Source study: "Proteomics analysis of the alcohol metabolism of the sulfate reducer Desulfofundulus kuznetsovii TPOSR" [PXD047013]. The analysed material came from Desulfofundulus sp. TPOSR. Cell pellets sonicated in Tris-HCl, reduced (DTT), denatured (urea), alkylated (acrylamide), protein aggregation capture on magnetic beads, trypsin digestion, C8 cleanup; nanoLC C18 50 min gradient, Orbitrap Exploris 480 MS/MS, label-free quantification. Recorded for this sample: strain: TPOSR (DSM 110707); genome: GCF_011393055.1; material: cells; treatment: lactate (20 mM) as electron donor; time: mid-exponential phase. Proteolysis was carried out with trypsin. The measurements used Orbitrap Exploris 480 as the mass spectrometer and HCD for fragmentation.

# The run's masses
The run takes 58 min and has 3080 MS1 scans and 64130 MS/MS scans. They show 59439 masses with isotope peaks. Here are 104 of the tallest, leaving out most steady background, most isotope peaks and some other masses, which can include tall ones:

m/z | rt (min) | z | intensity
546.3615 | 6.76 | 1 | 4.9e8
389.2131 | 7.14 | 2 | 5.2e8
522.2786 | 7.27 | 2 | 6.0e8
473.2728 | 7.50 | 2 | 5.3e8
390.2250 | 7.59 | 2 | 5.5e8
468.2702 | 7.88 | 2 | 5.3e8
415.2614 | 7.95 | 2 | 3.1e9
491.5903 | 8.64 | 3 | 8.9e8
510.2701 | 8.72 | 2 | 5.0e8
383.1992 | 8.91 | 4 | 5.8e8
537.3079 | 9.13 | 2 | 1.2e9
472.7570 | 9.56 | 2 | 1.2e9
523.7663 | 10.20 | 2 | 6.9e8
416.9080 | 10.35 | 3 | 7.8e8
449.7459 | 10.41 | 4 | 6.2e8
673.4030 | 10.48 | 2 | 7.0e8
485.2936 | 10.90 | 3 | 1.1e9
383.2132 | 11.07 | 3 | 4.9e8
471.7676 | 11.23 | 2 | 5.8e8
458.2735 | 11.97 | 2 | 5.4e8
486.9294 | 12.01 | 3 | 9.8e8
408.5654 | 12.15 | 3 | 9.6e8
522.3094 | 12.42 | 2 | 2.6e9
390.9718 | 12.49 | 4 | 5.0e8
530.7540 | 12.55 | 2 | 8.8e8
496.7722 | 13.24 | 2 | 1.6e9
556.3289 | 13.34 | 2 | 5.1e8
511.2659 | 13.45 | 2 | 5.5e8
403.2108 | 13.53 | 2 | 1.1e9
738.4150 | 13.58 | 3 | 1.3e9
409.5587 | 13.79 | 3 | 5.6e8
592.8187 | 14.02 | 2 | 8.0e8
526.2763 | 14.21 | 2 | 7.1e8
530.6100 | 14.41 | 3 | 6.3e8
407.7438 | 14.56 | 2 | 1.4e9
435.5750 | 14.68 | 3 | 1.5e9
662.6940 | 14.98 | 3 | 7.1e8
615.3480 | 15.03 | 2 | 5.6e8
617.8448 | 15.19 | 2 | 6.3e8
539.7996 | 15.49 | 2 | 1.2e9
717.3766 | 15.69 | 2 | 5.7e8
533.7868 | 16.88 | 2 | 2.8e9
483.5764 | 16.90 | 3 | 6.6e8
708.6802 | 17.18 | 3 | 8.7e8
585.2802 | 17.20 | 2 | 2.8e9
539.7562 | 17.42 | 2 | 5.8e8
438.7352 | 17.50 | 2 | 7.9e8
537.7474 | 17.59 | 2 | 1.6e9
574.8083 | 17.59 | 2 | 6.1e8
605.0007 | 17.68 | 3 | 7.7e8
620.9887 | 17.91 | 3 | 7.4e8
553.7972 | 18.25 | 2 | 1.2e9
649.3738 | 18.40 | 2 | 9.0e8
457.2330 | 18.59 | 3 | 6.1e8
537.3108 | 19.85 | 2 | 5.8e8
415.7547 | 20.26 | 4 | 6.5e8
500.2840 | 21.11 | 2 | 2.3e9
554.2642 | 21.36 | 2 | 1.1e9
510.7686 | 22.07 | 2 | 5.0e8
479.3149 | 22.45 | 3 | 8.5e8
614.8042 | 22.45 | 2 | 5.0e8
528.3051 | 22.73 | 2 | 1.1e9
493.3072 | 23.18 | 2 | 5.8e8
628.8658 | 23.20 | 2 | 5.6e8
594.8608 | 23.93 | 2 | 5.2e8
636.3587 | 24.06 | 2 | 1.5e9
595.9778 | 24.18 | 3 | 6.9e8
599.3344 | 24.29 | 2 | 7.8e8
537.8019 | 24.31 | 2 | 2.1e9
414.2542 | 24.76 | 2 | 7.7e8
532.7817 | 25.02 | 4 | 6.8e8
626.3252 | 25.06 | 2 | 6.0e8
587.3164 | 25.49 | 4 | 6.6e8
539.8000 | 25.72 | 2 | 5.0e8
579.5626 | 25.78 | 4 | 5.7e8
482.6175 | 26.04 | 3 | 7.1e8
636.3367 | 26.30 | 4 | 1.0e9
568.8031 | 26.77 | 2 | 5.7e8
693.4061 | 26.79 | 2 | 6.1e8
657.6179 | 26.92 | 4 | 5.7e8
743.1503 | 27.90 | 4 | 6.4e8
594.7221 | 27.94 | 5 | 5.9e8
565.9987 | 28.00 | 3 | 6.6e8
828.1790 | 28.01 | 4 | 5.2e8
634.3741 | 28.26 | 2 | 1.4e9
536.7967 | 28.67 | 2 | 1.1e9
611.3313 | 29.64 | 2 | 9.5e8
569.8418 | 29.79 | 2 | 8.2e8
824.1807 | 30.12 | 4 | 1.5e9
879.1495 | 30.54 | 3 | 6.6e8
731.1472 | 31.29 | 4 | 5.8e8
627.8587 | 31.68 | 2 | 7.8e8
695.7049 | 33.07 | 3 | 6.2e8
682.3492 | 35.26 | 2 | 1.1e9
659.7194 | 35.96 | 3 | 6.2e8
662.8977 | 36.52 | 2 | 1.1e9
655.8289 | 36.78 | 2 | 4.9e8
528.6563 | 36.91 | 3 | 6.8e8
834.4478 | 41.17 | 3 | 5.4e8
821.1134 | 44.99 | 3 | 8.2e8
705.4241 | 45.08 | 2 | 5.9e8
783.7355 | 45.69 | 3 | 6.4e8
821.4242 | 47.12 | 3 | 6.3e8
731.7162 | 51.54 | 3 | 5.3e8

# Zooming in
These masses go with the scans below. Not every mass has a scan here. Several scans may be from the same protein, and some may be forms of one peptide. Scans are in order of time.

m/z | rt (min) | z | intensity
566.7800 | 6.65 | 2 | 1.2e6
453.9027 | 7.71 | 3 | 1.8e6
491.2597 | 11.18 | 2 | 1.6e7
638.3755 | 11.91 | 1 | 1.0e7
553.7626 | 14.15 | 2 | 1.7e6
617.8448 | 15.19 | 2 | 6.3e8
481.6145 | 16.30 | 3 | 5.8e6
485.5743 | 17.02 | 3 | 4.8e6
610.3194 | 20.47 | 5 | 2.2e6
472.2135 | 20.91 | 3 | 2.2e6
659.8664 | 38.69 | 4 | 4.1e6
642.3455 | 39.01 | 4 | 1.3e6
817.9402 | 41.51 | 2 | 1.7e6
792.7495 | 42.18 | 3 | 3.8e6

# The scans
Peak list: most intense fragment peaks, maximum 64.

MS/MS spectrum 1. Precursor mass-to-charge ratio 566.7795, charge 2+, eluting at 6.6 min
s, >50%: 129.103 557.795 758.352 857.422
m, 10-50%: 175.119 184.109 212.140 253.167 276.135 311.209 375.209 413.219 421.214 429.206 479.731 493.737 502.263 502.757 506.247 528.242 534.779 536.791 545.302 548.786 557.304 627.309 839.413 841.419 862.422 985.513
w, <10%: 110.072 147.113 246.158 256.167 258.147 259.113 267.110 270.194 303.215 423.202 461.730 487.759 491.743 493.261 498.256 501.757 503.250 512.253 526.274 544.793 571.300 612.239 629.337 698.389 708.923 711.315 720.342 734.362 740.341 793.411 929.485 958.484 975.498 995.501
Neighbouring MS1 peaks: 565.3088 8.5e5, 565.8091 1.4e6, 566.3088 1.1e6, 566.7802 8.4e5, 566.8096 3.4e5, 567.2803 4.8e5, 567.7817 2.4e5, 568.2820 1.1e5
Match: M[Oxidation]KVMVDHEK, 99%
Source protein: Methyl-accepting chemotaxis protein (MCP) signalling domain-containing protein (SAMN02745219_00169, A0A1M6AJB6, Desulfofundulus thermosubterraneus)
Ion assignments: 110.07 -> immonium H | 129.10 -> y1-H2O+ | 147.11 -> y1+ | 212.14 -> b2-CH4SO+ | 258.15 -> y2-H2O+ | 259.11 -> b2-NH3+ | 276.14 -> b2+ | 311.21 -> b3-CH4SO+ | 375.21 -> b3+ | 413.22 -> y3+ | 429.21 -> b7++ | 493.26 -> y8++ | 506.25 -> b4+ | 528.24 -> y4+ | 534.78 -> p-CH4SO++ | 627.31 -> y5+ | 720.34 -> b6+ | 740.34 -> y6-H2O+ | 758.35 -> y6+ | 839.41 -> y7-H2O+ | 857.42 -> y7+ | 985.51 -> y8+

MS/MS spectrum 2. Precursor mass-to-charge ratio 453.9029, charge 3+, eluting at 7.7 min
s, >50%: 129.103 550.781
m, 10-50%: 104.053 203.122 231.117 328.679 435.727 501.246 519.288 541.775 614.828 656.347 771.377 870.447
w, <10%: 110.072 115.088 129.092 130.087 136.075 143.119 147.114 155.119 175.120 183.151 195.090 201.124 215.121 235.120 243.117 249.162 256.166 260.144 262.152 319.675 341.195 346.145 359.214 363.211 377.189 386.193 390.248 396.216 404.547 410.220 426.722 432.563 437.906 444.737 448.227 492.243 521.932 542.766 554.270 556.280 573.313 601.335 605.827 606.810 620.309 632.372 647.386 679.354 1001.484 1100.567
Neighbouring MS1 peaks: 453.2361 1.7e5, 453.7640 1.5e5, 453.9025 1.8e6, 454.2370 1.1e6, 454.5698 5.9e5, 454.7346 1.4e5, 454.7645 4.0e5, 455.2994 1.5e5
Match: MKVMVDHEKSR, 99%
Source protein: Methyl-accepting chemotaxis protein (MCP) signalling domain-containing protein (SAMN02745219_00169, A0A1M6AJB6, Desulfofundulus thermosubterraneus)
Ion assignments: 104.05 -> immonium M | 110.07 -> immonium H | 175.12 -> y1+ | 203.12 -> int VM-CO | 231.12 -> int VM | 243.12 -> b2-NH3+ | 260.14 -> b2+ | 262.15 -> y2+ | 319.68 -> y5-H2O++ | 328.68 -> y5++ | 346.15 -> int MVD | 359.21 -> b3+ | 377.19 -> y6-H2O++ | 386.19 -> y6++ | 390.25 -> y3+ | 410.22 -> y10+++ | 426.72 -> y7-H2O++ | 435.73 -> y7++ | 448.23 -> p-NH3+++ | 492.24 -> y8-H2O++ | 501.25 -> y8++ | 519.29 -> y4+ | 541.78 -> y9-H2O++ | 550.78 -> y9++ | 605.83 -> y10-H2O++ | 614.83 -> y10++ | 656.35 -> y5+ | 771.38 -> y6+ | 870.45 -> y7+ | 1001.48 -> y8+ | 1100.57 -> y9+

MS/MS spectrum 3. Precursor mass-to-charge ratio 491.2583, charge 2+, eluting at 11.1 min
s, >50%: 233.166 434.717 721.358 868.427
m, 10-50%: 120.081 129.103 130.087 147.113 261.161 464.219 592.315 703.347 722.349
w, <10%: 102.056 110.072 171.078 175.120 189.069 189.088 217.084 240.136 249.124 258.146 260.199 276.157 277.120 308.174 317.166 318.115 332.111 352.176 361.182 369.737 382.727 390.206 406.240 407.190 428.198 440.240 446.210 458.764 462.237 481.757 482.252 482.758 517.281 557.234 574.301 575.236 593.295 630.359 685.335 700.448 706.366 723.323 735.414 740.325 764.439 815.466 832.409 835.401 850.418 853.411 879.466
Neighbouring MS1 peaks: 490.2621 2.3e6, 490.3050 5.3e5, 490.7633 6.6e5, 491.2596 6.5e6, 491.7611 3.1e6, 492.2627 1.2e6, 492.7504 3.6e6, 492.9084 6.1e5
Match: IFEKGMEK, 99%
Source protein: DUF4351 domain-containing protein (SAMN02745219_02153, A0A1M6HZT2, Desulfofundulus thermosubterraneus)
Ion assignments: 102.06 -> immonium E | 120.08 -> immonium F | 129.10 -> y1-H2O+ | 130.09 -> y1-NH3+ | 147.11 -> y1+ | 189.07 -> int GM | 233.17 -> a2+ | 249.12 -> int FE-CO | 258.15 -> y2-H2O+ | 261.16 -> b2+ | 276.16 -> y2+ | 277.12 -> int FE | 317.17 -> int KGM | 318.12 -> int GME | 352.18 -> y6-H2O++ | 361.18 -> y6++ | 390.21 -> b3+ | 434.72 -> y7++ | 446.21 -> y4-H2O+ | 462.24 -> int FEKG | 464.22 -> y4+ | 482.25 -> p-H2O++ | 482.76 -> p-H2O++ iso1 | 574.30 -> y5-H2O+ | 592.32 -> y5+ | 703.35 -> y6-H2O+ | 706.37 -> b6+ | 721.36 -> y6+ | 835.40 -> b7+ | 850.42 -> y7-H2O+ | 868.43 -> y7+

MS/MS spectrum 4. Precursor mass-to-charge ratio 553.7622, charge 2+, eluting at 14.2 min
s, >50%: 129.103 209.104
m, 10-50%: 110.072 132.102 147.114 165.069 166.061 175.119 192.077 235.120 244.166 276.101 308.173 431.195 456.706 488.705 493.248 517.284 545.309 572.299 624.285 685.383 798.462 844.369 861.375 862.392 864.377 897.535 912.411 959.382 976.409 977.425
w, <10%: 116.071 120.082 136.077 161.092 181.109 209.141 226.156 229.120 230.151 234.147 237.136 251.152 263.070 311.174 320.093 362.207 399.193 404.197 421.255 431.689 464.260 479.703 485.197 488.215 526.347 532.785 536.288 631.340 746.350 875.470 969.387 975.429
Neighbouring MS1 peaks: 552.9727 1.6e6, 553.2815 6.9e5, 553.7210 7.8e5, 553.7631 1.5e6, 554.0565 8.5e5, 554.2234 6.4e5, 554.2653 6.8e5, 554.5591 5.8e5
Match: M[Oxidation]QKINDDNL, 90%
Source protein: Methyl-accepting chemotaxis protein (MCP) signalling domain-containing protein (SAMN02745219_00169, A0A1M6AJB6, Desulfofundulus thermosubterraneus)
Ion assignments: 132.10 -> y1+ | 229.12 -> y2-NH3+ | 276.10 -> b2+ | 404.20 -> b3+ | 431.20 -> b7++ | 479.70 -> b8-NH3++ | 488.22 -> b8++ | 517.28 -> b4+ | 746.35 -> b6+ | 861.38 -> b7+ | 975.43 -> b8+
Probable second peptide in the scan: AHVILPYHR (2+, m/z 553.32): 175.12 -> y1+ | 209.10 -> b2+ | 308.17 -> b3+ | 421.26 -> b4+ | 572.30 -> y4+ | 685.38 -> y5+ | 798.46 -> y6+ | 897.54 -> y7+

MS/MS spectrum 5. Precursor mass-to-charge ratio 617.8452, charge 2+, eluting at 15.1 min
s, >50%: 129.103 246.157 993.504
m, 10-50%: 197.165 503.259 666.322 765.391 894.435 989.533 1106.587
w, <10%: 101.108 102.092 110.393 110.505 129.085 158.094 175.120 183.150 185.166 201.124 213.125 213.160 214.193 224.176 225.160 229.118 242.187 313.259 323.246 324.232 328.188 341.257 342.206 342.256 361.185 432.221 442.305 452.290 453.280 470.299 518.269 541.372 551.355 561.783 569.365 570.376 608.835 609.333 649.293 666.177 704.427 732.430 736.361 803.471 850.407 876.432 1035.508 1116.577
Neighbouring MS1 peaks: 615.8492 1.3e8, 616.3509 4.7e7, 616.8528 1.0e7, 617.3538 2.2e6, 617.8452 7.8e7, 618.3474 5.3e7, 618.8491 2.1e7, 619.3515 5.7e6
Match: KIVEFSNLER, 70%; else KIVFESNLER, 5%
Ion assignments for the leading candidate: 101.11 -> a1+ | 158.09 -> y1-NH3+ | 175.12 -> y1+ | 185.17 -> int IV-CO | 201.12 -> int VE-CO | 213.16 -> int IV | 214.19 -> a2+ | 224.18 -> b2-H2O+ | 225.16 -> b2-NH3+ | 229.12 -> int VE | 242.19 -> b2+ | 313.26 -> a3+ | 323.25 -> b3-H2O+ | 324.23 -> b3-NH3+ | 341.26 -> b3+ | 342.21 -> int IVE | 442.31 -> a4+ | 452.29 -> b4-H2O+ | 470.30 -> b4+ | 608.84 -> p-H2O++ | 609.33 -> p-NH3++ | 765.39 -> y6+ | 876.43 -> y7-H2O+ | 894.44 -> y7+ | 993.50 -> y8+ | 1106.59 -> y9+

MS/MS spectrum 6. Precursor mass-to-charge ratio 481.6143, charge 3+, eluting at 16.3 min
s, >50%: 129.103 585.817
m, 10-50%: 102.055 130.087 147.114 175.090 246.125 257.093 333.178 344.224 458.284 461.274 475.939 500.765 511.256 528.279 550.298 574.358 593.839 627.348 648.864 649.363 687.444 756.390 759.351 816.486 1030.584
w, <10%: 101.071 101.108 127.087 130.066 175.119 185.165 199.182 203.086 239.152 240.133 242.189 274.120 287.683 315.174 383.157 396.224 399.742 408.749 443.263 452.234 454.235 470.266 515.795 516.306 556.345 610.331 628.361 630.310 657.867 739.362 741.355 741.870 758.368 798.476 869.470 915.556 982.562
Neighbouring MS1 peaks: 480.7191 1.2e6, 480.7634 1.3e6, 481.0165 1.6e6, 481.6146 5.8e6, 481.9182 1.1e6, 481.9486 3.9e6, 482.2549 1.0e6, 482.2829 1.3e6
Match: KQGVDVELLKGEK, 99%
Source protein: GTP diphosphokinase (SAMN02745219_03271, A0A1M6LXS8, Desulfofundulus thermosubterraneus)
Ion assignments: 101.07 -> immonium Q | 101.11 -> a1+ | 102.06 -> immonium E | 129.10 -> y1-H2O+ | 130.09 -> y1-NH3+ | 147.11 -> y1+ | 239.15 -> b2-H2O+ | 240.13 -> b2-NH3+ | 242.19 -> int LK | 287.68 -> y5++ | 333.18 -> y3+ | 344.22 -> y6++ | 396.22 -> b4-NH3+ | 399.74 -> y7-H2O++ | 408.75 -> y7++ | 443.26 -> y4-H2O+ | 458.28 -> y8++ | 461.27 -> y4+ | 475.94 -> p-NH3+++ | 511.26 -> b5-NH3+ | 515.80 -> y9++ | 528.28 -> b5+ | 556.35 -> y5-H2O+ | 574.36 -> y5+ | 593.84 -> y11++ | 627.35 -> b6+ | 648.86 -> b12++ | 649.36 -> y12-NH3++ | 657.87 -> y12++ | 687.44 -> y6+ | 739.36 -> b7-NH3+ | 756.39 -> b7+ | 798.48 -> y7-H2O+ | 816.49 -> y7+ | 869.47 -> b8+ | 915.56 -> y8+ | 982.56 -> b9+ | 1030.58 -> y9+

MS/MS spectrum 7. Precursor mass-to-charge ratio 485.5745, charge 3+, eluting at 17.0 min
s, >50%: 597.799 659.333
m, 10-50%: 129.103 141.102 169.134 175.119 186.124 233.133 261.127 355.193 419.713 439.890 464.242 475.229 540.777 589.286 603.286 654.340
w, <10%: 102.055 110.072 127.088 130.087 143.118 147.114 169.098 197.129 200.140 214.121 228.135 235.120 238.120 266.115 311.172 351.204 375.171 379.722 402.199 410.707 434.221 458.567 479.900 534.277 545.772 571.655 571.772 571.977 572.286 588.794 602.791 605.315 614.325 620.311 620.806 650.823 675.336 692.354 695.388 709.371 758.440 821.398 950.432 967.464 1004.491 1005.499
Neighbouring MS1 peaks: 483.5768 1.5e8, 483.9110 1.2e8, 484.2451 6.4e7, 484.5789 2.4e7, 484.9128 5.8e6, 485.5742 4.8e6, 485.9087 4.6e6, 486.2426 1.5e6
Match: M[Oxidation]LNIEESAGYRR, 99%
Source protein: DUF4351 domain-containing protein (SAMN02745219_02153, A0A1M6HZT2, Desulfofundulus thermosubterraneus)
Ion assignments: 102.06 -> immonium E | 175.12 -> y1+ | 197.13 -> b2-CH4SO+ | 200.14 -> int LN-CO | 228.14 -> int LN | 233.13 -> a2+ | 261.13 -> b2+ | 311.17 -> b3-CH4SO+ | 355.19 -> y6++ | 375.17 -> b3+ | 410.71 -> y7-H2O++ | 419.71 -> y7++ | 464.24 -> p-CH4SO+++ | 475.23 -> y8-H2O++ | 479.90 -> p-NH3+++ | 534.28 -> y4-NH3+ | 540.78 -> y9++ | 588.79 -> y10-H2O++ | 589.29 -> y10-NH3++ | 597.80 -> y10++ | 605.32 -> y5-NH3+ | 654.34 -> y11++ | 692.35 -> y6-NH3+ | 709.37 -> y6+ | 821.40 -> y7-NH3+ | 950.43 -> y8-NH3+ | 967.46 -> y8+

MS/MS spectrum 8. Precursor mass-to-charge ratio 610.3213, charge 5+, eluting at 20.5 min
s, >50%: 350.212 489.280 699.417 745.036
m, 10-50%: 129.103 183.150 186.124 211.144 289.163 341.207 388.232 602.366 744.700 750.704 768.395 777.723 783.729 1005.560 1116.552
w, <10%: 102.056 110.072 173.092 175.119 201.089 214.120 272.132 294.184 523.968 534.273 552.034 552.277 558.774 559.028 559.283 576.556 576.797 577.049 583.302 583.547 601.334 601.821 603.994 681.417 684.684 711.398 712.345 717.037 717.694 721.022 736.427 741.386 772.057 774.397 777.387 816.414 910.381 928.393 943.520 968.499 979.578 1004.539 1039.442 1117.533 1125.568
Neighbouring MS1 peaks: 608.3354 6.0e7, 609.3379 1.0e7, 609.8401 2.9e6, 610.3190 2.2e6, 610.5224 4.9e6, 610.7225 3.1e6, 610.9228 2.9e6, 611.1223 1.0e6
Match: unidentified

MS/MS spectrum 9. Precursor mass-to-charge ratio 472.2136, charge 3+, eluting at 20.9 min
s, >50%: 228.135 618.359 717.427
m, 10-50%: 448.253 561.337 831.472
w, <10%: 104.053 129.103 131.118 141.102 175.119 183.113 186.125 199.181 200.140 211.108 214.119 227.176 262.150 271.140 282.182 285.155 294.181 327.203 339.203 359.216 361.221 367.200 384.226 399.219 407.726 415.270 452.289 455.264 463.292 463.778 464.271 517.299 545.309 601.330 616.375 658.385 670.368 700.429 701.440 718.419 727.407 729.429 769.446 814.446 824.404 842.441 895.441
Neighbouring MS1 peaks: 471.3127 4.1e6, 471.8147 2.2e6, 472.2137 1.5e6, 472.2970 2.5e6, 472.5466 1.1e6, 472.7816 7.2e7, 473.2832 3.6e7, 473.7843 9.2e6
Match: none found

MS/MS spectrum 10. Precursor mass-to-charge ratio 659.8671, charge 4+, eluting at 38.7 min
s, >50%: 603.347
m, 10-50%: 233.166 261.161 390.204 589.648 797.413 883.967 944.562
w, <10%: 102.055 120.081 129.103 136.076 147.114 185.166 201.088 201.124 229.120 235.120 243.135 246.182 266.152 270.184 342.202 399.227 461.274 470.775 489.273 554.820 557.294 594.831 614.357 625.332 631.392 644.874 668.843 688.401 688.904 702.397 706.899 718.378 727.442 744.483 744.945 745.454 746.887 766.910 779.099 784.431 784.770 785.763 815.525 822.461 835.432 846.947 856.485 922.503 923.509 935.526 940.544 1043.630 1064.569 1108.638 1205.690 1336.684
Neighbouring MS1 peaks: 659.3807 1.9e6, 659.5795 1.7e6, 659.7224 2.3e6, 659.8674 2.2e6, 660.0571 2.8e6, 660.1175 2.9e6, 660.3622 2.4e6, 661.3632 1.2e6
Match: unknown

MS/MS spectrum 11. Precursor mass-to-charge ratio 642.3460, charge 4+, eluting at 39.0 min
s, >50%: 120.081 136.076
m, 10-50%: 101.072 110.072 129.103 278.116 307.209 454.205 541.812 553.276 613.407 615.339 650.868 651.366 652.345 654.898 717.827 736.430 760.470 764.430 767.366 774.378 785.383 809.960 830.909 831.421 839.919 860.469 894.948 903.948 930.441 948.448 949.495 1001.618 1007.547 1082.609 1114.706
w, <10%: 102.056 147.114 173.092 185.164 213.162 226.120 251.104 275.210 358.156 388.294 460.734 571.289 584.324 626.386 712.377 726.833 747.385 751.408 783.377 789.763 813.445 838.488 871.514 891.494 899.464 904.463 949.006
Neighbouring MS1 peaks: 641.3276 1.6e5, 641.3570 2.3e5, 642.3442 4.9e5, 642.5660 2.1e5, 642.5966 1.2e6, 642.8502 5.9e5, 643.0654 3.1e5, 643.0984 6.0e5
Match: EADRVVDYFYGHILQFPQLKK, 99%
Source protein: Methyl-accepting chemotaxis protein (MCP) signalling domain-containing protein (SAMN02745219_00169, A0A1M6AJB6, Desulfofundulus thermosubterraneus)
Ion assignments: 101.07 -> immonium Q | 102.06 -> a1+ | 110.07 -> immonium H | 120.08 -> immonium F | 129.10 -> y1-H2O+ | 136.08 -> immonium Y | 147.11 -> y1+ | 173.09 -> a2+ | 226.12 -> int PQ | 275.21 -> y2+ | 307.21 -> y5++ | 358.16 -> int YGH | 388.29 -> y3+ | 454.21 -> b4-H2O+ | 553.28 -> b5-H2O+ | 571.29 -> b5+ | 613.41 -> y5+ | 626.39 -> y10++ | 652.35 -> b6-H2O+ | 654.90 -> y11++ | 717.83 -> b12-H2O++ | 726.83 -> b12++ | 736.43 -> y12++ | 760.47 -> y6+ | 767.37 -> b7-H2O+ | 774.38 -> b13-H2O++ | 783.38 -> b13++ | 785.38 -> b7+ | 809.96 -> y13++ | 830.91 -> b14-H2O++ | 839.92 -> b14++ | 871.51 -> y7-NH3+ | 891.49 -> y14++ | 894.95 -> b15-H2O++ | 903.95 -> b15++ | 930.44 -> b8-H2O+ | 948.45 -> b8+ | 949.01 -> y15++ | 1001.62 -> y8+ | 1114.71 -> y9+

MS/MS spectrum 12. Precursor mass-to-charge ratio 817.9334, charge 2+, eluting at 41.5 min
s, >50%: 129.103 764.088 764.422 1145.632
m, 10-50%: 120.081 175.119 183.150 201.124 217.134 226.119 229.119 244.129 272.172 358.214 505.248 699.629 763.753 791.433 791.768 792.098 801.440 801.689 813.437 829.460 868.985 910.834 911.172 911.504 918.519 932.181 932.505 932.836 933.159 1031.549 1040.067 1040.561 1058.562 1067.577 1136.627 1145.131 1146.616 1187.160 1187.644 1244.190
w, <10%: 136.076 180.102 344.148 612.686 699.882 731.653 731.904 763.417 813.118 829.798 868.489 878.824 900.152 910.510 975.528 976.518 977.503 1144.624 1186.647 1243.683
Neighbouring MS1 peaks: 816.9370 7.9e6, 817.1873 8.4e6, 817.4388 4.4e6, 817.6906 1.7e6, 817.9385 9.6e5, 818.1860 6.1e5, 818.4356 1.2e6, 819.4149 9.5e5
Match: no confident match

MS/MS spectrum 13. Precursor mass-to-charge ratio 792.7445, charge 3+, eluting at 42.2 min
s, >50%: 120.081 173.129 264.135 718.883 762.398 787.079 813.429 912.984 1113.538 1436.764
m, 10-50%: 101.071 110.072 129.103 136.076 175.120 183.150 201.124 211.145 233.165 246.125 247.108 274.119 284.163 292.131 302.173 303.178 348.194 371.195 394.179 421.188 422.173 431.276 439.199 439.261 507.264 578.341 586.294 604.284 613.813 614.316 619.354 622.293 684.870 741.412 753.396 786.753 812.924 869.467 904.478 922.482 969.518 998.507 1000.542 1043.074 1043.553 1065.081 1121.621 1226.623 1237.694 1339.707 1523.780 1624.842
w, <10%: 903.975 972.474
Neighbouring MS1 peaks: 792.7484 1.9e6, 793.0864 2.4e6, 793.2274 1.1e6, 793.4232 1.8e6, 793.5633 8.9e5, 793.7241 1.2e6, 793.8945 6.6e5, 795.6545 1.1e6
Match: no peptide assigned

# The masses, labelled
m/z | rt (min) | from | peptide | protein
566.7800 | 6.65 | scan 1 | M[Oxidation]KVMVDHEK | Methyl-accepting chemotaxis protein (MCP) signalling domain-containing protein (A0A1M6AJB6)
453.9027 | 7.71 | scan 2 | MKVMVDHEKSR | Methyl-accepting chemotaxis protein (MCP) signalling domain-containing protein (A0A1M6AJB6)
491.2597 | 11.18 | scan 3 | IFEKGMEK | DUF4351 domain-containing protein (A0A1M6HZT2)
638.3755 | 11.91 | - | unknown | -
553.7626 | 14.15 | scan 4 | M[Oxidation]QKINDDNL | Methyl-accepting chemotaxis protein (MCP) signalling domain-containing protein (A0A1M6AJB6)
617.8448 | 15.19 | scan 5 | KIVEFSNLER (uncertain) | -
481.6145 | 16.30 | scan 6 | KQGVDVELLKGEK | GTP diphosphokinase (A0A1M6LXS8)
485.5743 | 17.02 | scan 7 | M[Oxidation]LNIEESAGYRR | DUF4351 domain-containing protein (A0A1M6HZT2)
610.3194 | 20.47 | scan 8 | unknown | -
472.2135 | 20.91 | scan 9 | unknown | -
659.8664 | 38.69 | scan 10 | unknown | -
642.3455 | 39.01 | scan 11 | EADRVVDYFYGHILQFPQLKK | Methyl-accepting chemotaxis protein (MCP) signalling domain-containing protein (A0A1M6AJB6)
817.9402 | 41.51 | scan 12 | unknown | -
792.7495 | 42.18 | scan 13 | unknown | -

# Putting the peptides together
- Scans 1, 2, 4 and 11: 4 peptides of Methyl-accepting chemotaxis protein (MCP) signalling domain-containing protein (SAMN02745219_00169, A0A1M6AJB6, Desulfofundulus thermosubterraneus). These scans cover residues 1-11, 38-58 and 243-251 of its 251 residues.
- Scans 3 and 7: 2 peptides of DUF4351 domain-containing protein (SAMN02745219_02153, A0A1M6HZT2, Desulfofundulus thermosubterraneus). These scans cover residues 234-253 of its 314 residues.